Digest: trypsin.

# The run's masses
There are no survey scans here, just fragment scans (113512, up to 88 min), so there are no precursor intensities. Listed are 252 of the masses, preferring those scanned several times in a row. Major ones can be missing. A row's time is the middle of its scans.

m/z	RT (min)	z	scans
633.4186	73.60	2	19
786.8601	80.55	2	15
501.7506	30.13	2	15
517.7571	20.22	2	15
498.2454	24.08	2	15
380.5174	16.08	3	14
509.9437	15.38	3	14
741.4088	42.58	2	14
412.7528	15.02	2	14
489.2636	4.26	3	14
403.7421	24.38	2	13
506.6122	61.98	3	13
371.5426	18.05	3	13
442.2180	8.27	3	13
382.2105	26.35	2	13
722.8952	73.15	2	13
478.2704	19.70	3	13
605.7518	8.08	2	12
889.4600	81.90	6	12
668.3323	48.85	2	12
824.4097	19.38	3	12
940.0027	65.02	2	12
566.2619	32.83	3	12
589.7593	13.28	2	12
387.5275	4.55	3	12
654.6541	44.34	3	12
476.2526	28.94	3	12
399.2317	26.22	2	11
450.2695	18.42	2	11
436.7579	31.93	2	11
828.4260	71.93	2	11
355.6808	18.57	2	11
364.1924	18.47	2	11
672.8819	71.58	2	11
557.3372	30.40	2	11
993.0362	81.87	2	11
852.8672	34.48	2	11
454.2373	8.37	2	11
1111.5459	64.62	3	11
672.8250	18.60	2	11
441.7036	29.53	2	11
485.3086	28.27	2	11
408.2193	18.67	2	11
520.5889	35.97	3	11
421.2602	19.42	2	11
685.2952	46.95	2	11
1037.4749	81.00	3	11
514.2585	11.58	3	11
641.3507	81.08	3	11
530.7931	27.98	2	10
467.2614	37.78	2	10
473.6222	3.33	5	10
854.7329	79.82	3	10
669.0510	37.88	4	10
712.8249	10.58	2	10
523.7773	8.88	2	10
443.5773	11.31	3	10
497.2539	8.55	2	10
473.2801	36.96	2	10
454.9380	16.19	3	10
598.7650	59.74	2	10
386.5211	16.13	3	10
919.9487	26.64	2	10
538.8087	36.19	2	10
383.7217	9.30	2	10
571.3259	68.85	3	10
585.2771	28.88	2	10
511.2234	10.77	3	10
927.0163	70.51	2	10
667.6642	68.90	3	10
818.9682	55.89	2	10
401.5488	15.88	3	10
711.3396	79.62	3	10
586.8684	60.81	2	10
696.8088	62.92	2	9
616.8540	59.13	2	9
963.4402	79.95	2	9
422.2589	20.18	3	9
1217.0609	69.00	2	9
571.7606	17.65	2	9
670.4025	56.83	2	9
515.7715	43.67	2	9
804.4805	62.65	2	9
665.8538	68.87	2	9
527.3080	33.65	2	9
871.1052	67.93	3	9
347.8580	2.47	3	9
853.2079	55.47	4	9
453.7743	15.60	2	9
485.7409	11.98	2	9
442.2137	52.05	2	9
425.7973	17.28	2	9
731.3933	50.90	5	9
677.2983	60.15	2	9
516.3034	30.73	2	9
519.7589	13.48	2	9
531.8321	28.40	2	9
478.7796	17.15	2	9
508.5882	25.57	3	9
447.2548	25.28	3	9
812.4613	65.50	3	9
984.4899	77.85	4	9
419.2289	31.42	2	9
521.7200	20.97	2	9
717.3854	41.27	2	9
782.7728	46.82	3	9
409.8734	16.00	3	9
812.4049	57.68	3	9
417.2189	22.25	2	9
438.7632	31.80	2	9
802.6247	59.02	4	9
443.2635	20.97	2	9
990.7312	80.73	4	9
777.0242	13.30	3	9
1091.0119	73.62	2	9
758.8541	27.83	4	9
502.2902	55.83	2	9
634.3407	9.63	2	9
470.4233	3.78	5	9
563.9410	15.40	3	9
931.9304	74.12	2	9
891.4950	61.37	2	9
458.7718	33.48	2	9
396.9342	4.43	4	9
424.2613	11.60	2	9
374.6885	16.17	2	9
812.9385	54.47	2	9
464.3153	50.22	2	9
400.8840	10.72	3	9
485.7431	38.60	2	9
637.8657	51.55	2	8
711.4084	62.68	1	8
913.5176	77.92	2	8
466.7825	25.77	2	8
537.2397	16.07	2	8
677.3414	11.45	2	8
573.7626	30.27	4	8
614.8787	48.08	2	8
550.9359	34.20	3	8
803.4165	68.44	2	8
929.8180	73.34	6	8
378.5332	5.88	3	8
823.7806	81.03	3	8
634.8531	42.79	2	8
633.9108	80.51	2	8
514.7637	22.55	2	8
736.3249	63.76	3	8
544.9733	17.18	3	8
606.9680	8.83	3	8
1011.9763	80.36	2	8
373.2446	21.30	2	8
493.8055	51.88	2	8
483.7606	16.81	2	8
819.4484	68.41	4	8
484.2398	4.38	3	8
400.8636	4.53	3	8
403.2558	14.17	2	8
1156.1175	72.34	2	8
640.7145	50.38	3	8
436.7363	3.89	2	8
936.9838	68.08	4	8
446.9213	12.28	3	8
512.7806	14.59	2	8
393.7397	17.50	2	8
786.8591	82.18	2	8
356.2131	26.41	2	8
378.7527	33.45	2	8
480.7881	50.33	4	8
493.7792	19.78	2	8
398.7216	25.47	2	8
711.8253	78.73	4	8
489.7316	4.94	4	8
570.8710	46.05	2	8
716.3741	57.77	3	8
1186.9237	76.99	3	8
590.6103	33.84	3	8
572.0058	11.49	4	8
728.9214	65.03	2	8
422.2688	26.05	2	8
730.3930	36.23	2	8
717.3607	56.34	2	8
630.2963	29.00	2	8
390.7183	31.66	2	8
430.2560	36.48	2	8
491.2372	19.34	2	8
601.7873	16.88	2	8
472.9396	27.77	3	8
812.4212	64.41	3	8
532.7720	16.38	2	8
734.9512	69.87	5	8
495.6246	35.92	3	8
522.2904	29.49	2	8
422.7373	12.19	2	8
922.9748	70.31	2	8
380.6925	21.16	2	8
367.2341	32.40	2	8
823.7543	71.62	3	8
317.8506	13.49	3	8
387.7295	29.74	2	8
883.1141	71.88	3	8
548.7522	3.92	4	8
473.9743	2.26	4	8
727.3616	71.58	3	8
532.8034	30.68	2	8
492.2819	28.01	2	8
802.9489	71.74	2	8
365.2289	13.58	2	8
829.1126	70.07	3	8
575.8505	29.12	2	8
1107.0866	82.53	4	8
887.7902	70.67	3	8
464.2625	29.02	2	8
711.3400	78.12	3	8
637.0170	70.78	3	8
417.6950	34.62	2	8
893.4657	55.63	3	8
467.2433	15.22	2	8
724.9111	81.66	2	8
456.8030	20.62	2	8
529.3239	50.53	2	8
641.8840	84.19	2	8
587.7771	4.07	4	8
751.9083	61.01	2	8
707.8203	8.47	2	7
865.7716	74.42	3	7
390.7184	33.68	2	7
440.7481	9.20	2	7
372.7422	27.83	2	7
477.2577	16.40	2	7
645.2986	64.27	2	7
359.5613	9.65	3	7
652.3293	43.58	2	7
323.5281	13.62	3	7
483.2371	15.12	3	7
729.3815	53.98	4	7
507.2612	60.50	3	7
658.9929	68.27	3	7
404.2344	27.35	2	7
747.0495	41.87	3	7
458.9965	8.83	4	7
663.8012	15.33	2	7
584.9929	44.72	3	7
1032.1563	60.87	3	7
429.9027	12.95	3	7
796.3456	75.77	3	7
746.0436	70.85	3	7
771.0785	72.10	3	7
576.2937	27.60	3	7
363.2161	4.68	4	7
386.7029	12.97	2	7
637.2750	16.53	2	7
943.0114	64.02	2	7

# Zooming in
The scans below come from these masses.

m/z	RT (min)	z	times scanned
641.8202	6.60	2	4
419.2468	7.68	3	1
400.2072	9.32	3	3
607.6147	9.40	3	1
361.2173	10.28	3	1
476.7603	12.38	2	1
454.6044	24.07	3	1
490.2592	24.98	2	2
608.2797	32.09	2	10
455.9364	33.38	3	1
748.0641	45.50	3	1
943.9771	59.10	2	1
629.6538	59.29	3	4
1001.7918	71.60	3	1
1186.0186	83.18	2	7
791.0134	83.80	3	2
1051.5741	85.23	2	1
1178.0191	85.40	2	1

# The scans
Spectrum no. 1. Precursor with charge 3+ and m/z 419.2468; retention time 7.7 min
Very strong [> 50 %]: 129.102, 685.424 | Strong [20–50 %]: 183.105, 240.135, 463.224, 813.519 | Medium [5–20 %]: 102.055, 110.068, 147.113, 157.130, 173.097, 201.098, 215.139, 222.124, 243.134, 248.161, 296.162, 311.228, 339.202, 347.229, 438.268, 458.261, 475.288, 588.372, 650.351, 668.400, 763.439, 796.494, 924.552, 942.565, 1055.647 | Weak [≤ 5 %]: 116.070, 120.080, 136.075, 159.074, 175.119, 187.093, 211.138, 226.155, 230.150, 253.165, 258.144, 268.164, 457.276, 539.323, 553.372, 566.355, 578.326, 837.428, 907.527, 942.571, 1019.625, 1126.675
Interpretation: EALEKPIQVTK (almost certain)
Peak annotations:
685.424  y6+
129.102  y1-H2O+
240.135  int EK-H2O
813.519  y7+
147.113  y1+
248.161  y2+
924.552  y8-H2O+
102.055  a1+
475.288  y4+
458.261  y4-NH3+
347.229  y3+
339.202  int PIQ
668.400  y6-NH3+
796.494  y7-NH3+
438.268  int PIQV
1055.647  y9+
215.139  int LE-CO
243.134  int LE
588.372  y5+
650.351  b6-H2O+
942.565  y8+
296.162  b3-H2O+
763.439  b7-H2O+
230.150  y2-H2O+
539.323  int PIQVT
1126.675  y10+
258.144  int EK
457.276  y4-H2O+
226.155  int KP
116.070  y2-NH3++

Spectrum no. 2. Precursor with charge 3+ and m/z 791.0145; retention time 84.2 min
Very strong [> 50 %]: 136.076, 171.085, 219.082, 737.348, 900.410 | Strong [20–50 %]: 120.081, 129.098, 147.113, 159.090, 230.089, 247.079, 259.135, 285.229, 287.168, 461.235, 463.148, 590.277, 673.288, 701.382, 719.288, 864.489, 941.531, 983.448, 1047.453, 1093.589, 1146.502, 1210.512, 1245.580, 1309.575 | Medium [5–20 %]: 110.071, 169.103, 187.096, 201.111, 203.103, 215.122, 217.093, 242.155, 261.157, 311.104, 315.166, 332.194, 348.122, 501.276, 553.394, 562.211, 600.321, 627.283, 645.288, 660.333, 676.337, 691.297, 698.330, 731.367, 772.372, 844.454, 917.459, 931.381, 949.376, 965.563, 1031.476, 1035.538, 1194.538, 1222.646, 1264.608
Interpretation: DMTDVWSGGIVYM[Oxidation]YFEEANK (almost certain)
Peak annotations:
136.076  immonium Y
900.410  y7+
219.082  a2+
737.348  y6+
1210.512  y9+
120.081  immonium F
247.079  b2+
159.090  immonium W
1047.453  y8+
463.148  b4+
590.277  y5+
1309.575  y10+
983.448  y8-CH4SO+
1245.580  y10-CH4SO+
147.113  y1+
461.235  y4+
261.157  y2+
562.211  b5+
949.376  b9+
315.166  y3-NH3+
332.194  y3+
348.122  b3+
311.104  int YM[Oxidation]

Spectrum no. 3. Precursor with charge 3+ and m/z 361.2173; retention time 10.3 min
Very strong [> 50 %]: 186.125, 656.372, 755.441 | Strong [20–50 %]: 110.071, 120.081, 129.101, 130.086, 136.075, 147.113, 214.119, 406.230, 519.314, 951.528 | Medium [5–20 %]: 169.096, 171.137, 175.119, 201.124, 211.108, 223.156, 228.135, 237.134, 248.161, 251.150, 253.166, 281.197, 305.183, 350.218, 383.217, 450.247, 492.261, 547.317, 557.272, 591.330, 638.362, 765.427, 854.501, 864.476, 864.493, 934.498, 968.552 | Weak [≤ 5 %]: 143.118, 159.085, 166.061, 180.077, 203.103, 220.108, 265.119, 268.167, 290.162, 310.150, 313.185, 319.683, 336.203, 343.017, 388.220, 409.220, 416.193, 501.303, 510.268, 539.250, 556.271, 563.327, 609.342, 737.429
Interpretation: LNVVHITGTK (almost certain)
Peak annotations:
656.372  y6+
755.441  y7+
186.125  int NV-CO
129.101  y1-H2O+
110.071  immonium H
406.230  y4+
519.314  y5+
147.113  y1+
214.119  int NV
951.528  y9-NH3+
130.086  y1-NH3+
237.134  int VH
251.150  int HI
228.135  b2+
305.183  y3+
968.552  y9+
248.161  y2+
211.108  b2-NH3+
223.156  int HI-CO
350.218  int VHI
450.247  int NVVH
638.362  y6-H2O+
336.203  int VVH
737.429  y7-H2O+
501.303  y5-H2O+
409.220  int HITG
563.327  b5+
313.185  int NVV
388.220  y4-H2O+
319.683  y6-H2O++

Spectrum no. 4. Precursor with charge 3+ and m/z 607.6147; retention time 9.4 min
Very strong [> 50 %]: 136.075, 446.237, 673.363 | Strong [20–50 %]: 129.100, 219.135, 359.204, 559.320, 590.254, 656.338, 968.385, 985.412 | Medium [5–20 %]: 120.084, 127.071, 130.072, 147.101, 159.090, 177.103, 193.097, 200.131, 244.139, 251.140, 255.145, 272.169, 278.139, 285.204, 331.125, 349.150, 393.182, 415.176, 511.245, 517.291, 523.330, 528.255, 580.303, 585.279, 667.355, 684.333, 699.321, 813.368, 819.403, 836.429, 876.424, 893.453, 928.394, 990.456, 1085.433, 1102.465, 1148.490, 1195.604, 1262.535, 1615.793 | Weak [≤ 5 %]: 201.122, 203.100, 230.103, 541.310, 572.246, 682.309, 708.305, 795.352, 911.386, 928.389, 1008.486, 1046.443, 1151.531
Interpretation: YNHLGNNDGYNLSSPR (almost certain)
Peak annotations:
136.075  immonium Y
673.363  y6+
446.237  y4+
559.320  y5+
985.412  b9+
656.338  y6-NH3+
359.204  y3+
968.385  b9-NH3+
893.453  y8+
415.176  b3+
255.145  y2-NH3+
836.429  y7+
272.169  y2+
528.255  b4+
699.321  b6+
876.424  y8-NH3+
813.368  b7+
819.403  y7-NH3+
1148.490  b10+
585.279  b5+
1262.535  b11+
990.456  y9-H2O+
201.122  int LS
795.352  b7-H2O+
1008.486  y9+
541.310  y5-H2O+
928.389  b8+

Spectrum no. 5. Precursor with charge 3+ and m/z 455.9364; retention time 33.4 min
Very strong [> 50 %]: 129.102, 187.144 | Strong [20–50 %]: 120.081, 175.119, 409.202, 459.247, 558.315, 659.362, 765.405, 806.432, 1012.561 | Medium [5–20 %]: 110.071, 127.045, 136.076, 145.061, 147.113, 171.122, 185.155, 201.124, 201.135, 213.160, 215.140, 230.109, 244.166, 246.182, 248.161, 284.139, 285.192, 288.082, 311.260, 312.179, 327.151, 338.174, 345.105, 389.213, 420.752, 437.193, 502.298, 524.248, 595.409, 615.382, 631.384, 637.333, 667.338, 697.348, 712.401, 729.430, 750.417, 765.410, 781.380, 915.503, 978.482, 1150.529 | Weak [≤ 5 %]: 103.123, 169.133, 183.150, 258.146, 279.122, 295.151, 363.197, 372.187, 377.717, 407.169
Interpretation: AEHSVLLILNQK isolated at M+1 (highly likely)
Peak annotations:
129.102  y1-H2O+
502.298  y4+
637.333  b6+
147.113  y1+
615.382  y5+
110.071  immonium H
389.213  y3+
750.417  b7+
524.248  b5+
258.146  y2-NH3+
407.169  b4-H2O+
372.187  y3-NH3+

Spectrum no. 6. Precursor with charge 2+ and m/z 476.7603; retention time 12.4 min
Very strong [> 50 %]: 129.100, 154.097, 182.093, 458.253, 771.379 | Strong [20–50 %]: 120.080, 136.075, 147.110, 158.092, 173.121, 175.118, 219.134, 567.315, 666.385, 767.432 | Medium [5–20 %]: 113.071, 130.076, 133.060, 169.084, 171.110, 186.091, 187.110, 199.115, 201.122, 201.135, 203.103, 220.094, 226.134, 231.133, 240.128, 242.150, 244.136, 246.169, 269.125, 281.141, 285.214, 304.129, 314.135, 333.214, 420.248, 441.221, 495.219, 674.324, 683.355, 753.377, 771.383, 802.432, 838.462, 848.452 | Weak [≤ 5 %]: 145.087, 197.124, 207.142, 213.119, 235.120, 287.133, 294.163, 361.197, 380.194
Interpretation: NATVFSSVK (almost certain)
Peak annotations:
158.092  a2+
567.315  y5+
767.432  y7+
120.080  immonium F
147.110  y1+
666.385  y6+
420.248  y4+
269.125  b3-H2O+
838.462  y8+
333.214  y3+
287.133  b3+

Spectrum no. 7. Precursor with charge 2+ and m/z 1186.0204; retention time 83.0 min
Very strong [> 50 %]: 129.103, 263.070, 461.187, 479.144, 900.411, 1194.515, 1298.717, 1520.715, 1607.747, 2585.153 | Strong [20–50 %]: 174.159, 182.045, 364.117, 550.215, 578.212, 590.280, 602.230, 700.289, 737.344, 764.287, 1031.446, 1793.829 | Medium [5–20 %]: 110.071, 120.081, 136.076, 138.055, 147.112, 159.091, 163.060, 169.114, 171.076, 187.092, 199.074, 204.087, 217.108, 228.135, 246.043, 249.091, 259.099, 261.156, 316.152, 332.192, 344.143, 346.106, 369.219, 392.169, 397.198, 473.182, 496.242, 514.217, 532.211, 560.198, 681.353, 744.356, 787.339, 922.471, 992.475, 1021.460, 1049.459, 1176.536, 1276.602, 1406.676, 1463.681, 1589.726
The same neutral mass as scan 2, in a different charge state. A modification may sit on another residue here, which would move the fragments between the two sites. Shared peaks include scan 2's y1+, y2+, y3+, y5+, y6+ and y7+.
Interpretation: DM[Oxidation]TDVWSGGIVYMYFEEANK (almost certain)
Peak annotations:
479.144  b4+
1194.515  y9+
263.070  b2+
1607.747  y14+
900.411  y7+
1520.715  y13+
129.103  y1-H2O+
1031.446  y8+
737.344  y6+
1793.829  y15+
578.212  b5+
700.289  b6-CH4SO+
590.280  y5+
764.287  b6+
550.215  a5+
364.117  b3+
560.198  b5-H2O+
1463.681  y12+
120.081  immonium F
261.156  y2+
136.076  immonium Y
332.192  y3+
147.112  y1+
1406.676  y11+
159.091  immonium W
514.217  b5-CH4SO+
1589.726  y14-H2O+
316.152  int TDV
249.091  int M[Oxidation]T
346.106  b3-H2O+
228.135  int GGI

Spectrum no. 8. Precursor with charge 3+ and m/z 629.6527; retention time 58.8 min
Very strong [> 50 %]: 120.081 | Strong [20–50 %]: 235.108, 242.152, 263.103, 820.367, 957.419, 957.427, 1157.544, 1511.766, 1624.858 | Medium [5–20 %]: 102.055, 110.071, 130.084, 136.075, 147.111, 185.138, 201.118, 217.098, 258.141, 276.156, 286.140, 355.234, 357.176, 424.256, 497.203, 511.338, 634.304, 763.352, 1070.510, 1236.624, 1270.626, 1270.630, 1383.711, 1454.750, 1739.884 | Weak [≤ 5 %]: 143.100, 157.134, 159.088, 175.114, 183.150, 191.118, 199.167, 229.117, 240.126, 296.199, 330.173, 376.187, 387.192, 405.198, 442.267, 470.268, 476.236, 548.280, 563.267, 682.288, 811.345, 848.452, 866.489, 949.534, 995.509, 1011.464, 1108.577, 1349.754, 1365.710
Interpretation: FDLGALLSLHGEASAEEK (almost certain)
Peak annotations:
120.081  immonium F
1157.544  y11+
820.367  y8+
957.427  y9+
263.103  b2+
1511.766  y15+
235.108  a2+
242.152  int LGA
1624.858  y16+
1270.626  y12+
1383.711  y13+
147.111  y1+
1454.750  y14+
1070.510  y10+
276.156  y2+
1739.884  y17+
130.084  y1-NH3+
634.304  y6+
110.071  immonium H
102.055  immonium E
357.176  int DLGA
286.140  int DLG
355.234  int LGAL
763.352  y7+
563.267  y5+
476.236  y4+
387.192  y3-H2O+
405.198  y3+
376.187  b3+
1365.710  y13-H2O+
229.117  int DL

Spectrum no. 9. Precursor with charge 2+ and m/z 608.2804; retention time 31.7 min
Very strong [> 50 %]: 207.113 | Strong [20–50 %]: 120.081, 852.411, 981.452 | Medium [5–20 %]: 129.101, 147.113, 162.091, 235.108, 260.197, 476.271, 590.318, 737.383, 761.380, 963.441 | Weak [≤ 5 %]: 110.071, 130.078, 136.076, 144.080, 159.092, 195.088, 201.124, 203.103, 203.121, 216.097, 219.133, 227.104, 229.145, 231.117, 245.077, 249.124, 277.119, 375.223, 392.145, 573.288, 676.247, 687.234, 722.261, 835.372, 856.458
Interpretation: SFEDFNTDLK (almost certain)
Peak annotations:
207.113  a2+
981.452  y8+
852.411  y7+
120.081  immonium F
235.108  b2+
737.383  y6+
963.441  y8-H2O+
129.101  y1-H2O+
260.197  y2+
590.318  y5+
476.271  y4+
147.113  y1+
375.223  y3+
249.124  int FE-CO
573.288  y5-NH3+
216.097  int NT
277.119  int FE
392.145  int FED
245.077  int ED

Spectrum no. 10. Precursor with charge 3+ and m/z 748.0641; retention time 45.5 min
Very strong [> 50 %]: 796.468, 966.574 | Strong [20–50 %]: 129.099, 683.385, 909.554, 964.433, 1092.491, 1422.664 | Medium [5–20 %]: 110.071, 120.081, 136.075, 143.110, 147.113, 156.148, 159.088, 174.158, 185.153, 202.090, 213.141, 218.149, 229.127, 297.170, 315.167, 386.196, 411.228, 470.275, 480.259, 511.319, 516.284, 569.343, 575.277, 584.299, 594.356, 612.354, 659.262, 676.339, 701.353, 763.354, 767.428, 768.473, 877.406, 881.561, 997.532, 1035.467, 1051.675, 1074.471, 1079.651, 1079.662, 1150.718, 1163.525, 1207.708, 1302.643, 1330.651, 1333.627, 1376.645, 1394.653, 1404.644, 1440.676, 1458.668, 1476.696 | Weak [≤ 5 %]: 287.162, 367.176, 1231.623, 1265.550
Interpretation: RAELVNLIGLAGASNSTGDQQK (almost certain)
Peak annotations:
966.574  b9+
796.468  b7+
683.385  b6+
1092.491  y11+
909.554  b8+
964.433  y9+
1163.525  y12+
877.406  y8+
676.339  y6+
763.354  y7+
1079.662  b10+
575.277  y5+
1333.627  y14+
1035.467  y10+
1074.471  y11-H2O+
768.473  a7+
147.113  y1+
881.561  a8+
470.275  b4+
569.343  b5+
386.196  y3-NH3+
1207.708  b12+

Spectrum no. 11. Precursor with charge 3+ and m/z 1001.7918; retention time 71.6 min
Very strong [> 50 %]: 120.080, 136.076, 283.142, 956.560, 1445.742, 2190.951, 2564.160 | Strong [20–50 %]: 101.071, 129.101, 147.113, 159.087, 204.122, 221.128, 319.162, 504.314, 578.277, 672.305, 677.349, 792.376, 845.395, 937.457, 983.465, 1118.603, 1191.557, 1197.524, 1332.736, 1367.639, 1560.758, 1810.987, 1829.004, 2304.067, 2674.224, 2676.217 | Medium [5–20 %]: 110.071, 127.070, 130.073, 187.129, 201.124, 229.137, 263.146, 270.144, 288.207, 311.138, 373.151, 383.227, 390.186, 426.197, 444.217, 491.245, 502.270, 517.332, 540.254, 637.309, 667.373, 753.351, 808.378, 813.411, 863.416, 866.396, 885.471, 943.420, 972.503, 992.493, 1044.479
Interpretation: FYQGGFIWEWANHGIEFEDVSTADGK (highly likely)
Peak annotations:
120.080  immonium F
283.142  a2+
136.076  immonium Y
2190.951  y19+
101.071  immonium Q
2304.067  y20+
2676.217  y24-NH3+
1367.639  y13+
129.101  y1-H2O+
578.277  y6+
147.113  y1+
677.349  y7+
1197.524  y11+
792.376  y8+
319.162  y3+
845.395  y16++
311.138  b2+
491.245  y5+
110.071  immonium H

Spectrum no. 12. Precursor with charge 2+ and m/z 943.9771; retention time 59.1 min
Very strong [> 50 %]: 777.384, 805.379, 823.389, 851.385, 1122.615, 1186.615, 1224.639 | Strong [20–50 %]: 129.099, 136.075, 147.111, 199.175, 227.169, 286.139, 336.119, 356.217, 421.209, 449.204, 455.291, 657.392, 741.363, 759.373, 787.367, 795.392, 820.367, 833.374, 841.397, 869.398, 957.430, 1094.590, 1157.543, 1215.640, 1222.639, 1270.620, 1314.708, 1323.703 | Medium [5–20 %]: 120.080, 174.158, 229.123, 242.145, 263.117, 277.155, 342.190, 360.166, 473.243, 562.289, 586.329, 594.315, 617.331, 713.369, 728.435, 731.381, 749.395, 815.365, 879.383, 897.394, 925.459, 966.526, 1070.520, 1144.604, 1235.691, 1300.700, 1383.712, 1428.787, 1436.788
Same neutral mass as scan 8, at another charge and at about the same time. Shared peaks include that scan's y1+, y8+, y9+, y10+, y11+, y12+ and y13+.
Interpretation: FDLGALLSLHGEASAEEK (highly likely)
Peak annotations:
1157.543  y11+
957.430  y9+
820.367  y8+
1270.620  y12+
147.111  y1+
120.080  immonium F
617.331  b6+
1383.712  y13+
1070.520  y10+

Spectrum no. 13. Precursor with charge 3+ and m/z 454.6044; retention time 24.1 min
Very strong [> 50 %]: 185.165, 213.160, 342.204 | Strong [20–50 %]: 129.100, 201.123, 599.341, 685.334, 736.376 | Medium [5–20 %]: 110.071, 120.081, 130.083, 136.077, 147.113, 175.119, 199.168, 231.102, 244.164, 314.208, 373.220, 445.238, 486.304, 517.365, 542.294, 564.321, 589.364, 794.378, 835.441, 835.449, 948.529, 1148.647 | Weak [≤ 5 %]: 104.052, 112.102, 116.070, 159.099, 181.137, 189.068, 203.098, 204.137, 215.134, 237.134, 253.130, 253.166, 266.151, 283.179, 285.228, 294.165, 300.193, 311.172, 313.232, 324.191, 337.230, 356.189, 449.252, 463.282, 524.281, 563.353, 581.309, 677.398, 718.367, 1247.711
Interpretation: LVSLLVHGPPGSGK isolated at M+1 (almost certain)
Peak annotations:
213.160  b2+
185.165  a2+
736.376  y8+
201.123  int SL
110.071  immonium H
314.208  int SLL
542.294  y6+
1148.647  y12+
147.113  y1+
835.441  y9+
948.529  y10+
445.238  y5+
1247.711  y13+
204.137  y2+
581.309  y7-H2O+
718.367  y8-H2O+
300.193  b3+
524.281  y6-H2O+
237.134  int VH

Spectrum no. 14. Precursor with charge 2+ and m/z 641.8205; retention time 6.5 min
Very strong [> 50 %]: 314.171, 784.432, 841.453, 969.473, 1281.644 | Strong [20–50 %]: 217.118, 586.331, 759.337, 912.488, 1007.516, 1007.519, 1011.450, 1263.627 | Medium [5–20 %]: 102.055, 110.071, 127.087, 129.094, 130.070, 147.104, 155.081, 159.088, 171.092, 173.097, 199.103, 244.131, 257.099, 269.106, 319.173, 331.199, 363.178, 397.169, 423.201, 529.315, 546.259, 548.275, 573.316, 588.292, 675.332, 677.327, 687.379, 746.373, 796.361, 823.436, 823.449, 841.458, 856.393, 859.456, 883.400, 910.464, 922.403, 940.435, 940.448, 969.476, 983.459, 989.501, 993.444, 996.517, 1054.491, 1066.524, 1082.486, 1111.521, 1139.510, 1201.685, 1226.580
Interpretation: EGVHIASPGTGEK isolated at M+1 (about even)
Peak annotations:
1281.644  p+
841.453  y9-H2O+
996.517  y10+
746.373  y8+
110.071  immonium H
859.456  y9+
423.201  b4+
675.332  y7+
102.055  a1+

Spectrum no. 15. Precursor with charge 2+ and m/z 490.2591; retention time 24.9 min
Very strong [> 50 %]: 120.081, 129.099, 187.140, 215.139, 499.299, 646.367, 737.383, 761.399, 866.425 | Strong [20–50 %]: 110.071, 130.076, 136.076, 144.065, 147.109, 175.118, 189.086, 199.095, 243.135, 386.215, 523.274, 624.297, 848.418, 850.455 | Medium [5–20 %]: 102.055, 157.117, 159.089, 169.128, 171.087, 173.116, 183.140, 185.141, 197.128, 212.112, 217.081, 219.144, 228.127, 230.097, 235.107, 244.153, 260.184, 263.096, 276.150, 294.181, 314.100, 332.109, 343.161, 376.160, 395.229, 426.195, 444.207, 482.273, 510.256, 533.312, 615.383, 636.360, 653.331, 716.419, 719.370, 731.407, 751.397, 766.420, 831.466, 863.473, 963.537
Interpretation: LELNDTFK (almost certain)
Peak annotations:
737.383  y6+
215.139  a2+
120.081  immonium F
866.425  y7+
243.135  b2+
624.297  y5+
848.418  y7-H2O+
102.055  immonium E
395.229  y3+
294.181  y2+
510.256  y4+
719.370  y6-H2O+
343.161  int LND
444.207  int LNDT

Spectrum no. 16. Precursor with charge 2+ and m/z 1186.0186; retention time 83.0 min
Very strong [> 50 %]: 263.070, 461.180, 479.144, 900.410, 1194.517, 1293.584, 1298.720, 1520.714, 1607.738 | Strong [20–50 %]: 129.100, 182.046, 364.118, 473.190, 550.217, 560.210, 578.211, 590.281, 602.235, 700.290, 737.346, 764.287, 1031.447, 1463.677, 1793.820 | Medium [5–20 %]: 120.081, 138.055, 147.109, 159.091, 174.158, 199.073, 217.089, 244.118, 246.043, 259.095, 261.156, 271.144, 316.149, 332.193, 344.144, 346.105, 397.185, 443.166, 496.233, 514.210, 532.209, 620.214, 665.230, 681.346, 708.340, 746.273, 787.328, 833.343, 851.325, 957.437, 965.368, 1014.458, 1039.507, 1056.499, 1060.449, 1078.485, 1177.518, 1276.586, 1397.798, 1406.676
The same neutral mass as scan 2, in a different charge state. A modification may sit on another residue here, which would move the fragments between the two sites. Recurring here: scan 2's y2+, y3+, y5+, y6+ and y7+.
Interpretation: DM[Oxidation]TDVWSGGIVYMYFEEANK (almost certain)
Peak annotations:
479.144  b4+
1607.738  y14+
263.070  b2+
1194.517  y9+
900.410  y7+
1293.584  y10+
1520.714  y13+
1031.447  y8+
737.346  y6+
578.211  b5+
1793.820  y15+
550.217  a5+
700.290  b6-CH4SO+
590.281  y5+
364.118  b3+
1463.677  y12+
764.287  b6+
332.193  y3+
261.156  y2+
787.328  b7-CH4SO+
316.149  int TDV
346.105  b3-H2O+
851.325  b7+
159.091  immonium W
1406.676  y11+
1177.518  b11+
1060.449  b10-H2O+
259.095  int EE
965.368  b9+
199.073  b2-CH4SO+
1276.586  b12-CH4SO+
120.081  immonium F
1014.458  b10-CH4SO+

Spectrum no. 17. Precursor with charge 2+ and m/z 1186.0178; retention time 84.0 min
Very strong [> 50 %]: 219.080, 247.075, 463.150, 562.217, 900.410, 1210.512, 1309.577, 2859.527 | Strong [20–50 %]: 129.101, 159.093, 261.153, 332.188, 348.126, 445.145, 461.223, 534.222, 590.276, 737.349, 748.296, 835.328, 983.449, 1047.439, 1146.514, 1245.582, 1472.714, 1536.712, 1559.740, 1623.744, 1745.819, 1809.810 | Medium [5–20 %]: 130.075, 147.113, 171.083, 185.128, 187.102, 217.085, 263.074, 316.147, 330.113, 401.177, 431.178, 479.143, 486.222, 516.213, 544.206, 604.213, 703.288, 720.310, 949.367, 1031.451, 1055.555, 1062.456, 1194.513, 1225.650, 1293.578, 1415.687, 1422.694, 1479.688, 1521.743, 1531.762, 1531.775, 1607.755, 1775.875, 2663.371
Same neutral mass as scan 2, at another charge and at about the same time. The peaks in common include scan 2's y2+, y3+, y5+, y6+, y7+, y8+, y9+ and y10+.
Interpretation: DMTDVWSGGIVYM[Oxidation]YFEEANK (almost certain)
Peak annotations:
463.150  b4+
1210.512  y9+
900.410  y7+
247.075  b2+
1309.577  y10+
562.217  b5+
219.080  a2+
737.349  y6+
1623.744  y14+
1146.514  y9-CH4SO+
1559.740  y14-CH4SO+
1536.712  y13+
590.276  y5+
748.296  b6+
1245.582  y10-CH4SO+
445.145  b4-H2O+
1472.714  y13-CH4SO+
1047.439  y8+
159.093  immonium W
348.126  b3+
534.222  a5+
129.101  y1-H2O+
332.188  y3+
261.153  y2+
835.328  b7+
1809.810  y15+
1745.819  y15-CH4SO+
983.449  y8-CH4SO+
949.367  b9+
1479.688  y12+
1415.687  y12-CH4SO+
544.206  b5-H2O+
330.113  b3-H2O+
720.310  y6-NH3+
147.113  y1+
1062.456  b10+

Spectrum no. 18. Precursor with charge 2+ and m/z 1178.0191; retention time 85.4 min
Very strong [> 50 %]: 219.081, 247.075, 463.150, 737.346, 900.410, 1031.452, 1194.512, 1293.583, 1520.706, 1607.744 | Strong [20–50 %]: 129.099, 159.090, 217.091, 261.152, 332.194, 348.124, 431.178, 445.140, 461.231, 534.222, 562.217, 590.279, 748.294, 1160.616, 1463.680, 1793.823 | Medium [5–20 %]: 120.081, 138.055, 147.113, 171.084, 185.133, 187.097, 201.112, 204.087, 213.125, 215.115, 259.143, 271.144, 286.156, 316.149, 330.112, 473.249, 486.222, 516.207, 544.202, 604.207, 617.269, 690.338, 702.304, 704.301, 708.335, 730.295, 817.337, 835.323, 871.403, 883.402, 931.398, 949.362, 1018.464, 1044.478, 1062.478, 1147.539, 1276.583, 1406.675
Against scan 17, the neutral mass is about 16.00 Da lighter. Recurring here: that scan's b7+, b9+, y1+, y2+, y3+, y5+, y6+ and y7+. Moved by the same mass: that scan's y8+ to 1031.452, y9+ to 1194.512, y10+ to 1293.583, y12+ to 1463.680, y13+ to 1520.706.
Interpretation: DMTDVWSGGIVYMYFEEANK (almost certain)
Peak annotations:
463.150  b4+
1194.512  y9+
1607.744  y14+
1293.583  y10+
900.410  y7+
737.346  y6+
219.081  a2+
247.075  b2+
1520.706  y13+
1031.452  y8+
562.217  b5+
1793.823  y15+
748.294  b6+
445.140  b4-H2O+
461.231  y4+
590.279  y5+
1463.680  y12+
159.090  immonium W
348.124  b3+
534.222  a5+
261.152  y2+
332.194  y3+
835.323  b7+
120.081  immonium F
330.112  b3-H2O+
1406.675  y11+
949.362  b9+
544.202  b5-H2O+
316.149  int TDV
147.113  y1+
730.295  b6-H2O+
286.156  int VW

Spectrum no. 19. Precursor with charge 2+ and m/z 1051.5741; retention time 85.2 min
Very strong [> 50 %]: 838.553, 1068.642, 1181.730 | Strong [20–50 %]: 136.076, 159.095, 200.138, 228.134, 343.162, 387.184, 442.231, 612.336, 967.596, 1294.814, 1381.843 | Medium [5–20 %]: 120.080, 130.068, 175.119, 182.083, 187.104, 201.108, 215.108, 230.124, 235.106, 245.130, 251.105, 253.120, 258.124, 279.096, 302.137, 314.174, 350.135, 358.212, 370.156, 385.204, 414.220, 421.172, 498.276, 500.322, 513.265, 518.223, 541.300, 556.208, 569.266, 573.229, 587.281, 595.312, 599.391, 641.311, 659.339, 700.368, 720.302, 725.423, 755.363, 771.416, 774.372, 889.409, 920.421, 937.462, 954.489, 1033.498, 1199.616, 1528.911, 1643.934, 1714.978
Interpretation: WAEADFSLLTEPAAVILVR isolated at M+1 (almost certain)
Peak annotations:
1068.642  y10+
838.553  y8+
1181.730  y11+
1381.843  y13+
967.596  y9+
1294.814  y12+
1528.911  y14+
258.124  b2+
350.135  int DFS
1643.934  y15+
120.080  immonium F
175.119  y1+
573.229  b5+
235.106  int FS
720.302  b6+
421.172  int ADFS
1714.978  y16+
1033.498  b9+
920.421  b8+

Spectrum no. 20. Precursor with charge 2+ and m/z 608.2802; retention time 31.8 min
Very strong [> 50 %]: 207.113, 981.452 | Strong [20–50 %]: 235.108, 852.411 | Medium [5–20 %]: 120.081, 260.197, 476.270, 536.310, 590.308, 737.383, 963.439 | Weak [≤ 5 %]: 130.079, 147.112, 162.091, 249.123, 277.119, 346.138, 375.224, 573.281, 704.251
Same precursor as scan 9 and at about the same time. The peaks in common include scan 9's b2+, y1+, y2+, y3+, y4+, y6+, y7+ and y8+.
Interpretation: SFEDFNTDLK (almost certain)
Peak annotations:
207.113  a2+
981.452  y8+
852.411  y7+
235.108  b2+
737.383  y6+
120.081  immonium F
963.439  y8-H2O+
260.197  y2+
476.270  y4+
147.112  y1+
375.224  y3+
277.119  int FE
249.123  int FE-CO
346.138  b3-H2O+

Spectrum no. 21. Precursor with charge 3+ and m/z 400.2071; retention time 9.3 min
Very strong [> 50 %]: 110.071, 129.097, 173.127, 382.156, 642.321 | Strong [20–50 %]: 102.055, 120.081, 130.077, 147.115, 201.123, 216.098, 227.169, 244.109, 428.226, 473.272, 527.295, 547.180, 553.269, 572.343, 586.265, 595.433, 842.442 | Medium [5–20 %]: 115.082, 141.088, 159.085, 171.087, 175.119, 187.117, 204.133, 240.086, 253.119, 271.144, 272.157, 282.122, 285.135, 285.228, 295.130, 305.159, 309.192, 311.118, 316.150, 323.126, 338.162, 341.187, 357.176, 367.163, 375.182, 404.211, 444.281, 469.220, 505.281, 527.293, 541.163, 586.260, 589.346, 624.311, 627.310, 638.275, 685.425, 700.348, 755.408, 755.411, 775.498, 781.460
Interpretation: NELSIDVSHGK (almost certain)
Peak annotations:
642.321  y6+
110.071  immonium H
842.442  y8+
428.226  y4+
147.115  y1+
102.055  immonium E
216.098  a2+
341.187  y3+
204.133  y2+
755.408  y7+
527.293  y5+
316.150  int SID
624.311  y6-H2O+
282.122  int SHG
357.176  b3+

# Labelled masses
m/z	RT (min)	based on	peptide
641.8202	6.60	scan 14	EGVHIASPGTGEK isolated at M+1 (uncertain)
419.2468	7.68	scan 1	EALEKPIQVTK
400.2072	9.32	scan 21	NELSIDVSHGK
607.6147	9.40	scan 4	YNHLGNNDGYNLSSPR
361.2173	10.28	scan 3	LNVVHITGTK
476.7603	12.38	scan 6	NATVFSSVK
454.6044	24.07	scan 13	LVSLLVHGPPGSGK isolated at M+1
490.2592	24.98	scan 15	LELNDTFK
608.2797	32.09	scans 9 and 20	SFEDFNTDLK
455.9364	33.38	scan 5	AEHSVLLILNQK isolated at M+1
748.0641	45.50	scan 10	RAELVNLIGLAGASNSTGDQQK
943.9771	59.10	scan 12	FDLGALLSLHGEASAEEK
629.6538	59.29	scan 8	FDLGALLSLHGEASAEEK
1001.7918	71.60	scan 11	FYQGGFIWEWANHGIEFEDVSTADGK
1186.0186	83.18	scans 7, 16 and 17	DMTDVWSGGIVYM[Oxidation]YFEEANK
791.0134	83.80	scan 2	DMTDVWSGGIVYM[Oxidation]YFEEANK
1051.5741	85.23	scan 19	WAEADFSLLTEPAAVILVR isolated at M+1
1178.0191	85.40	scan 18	DMTDVWSGGIVYMYFEEANK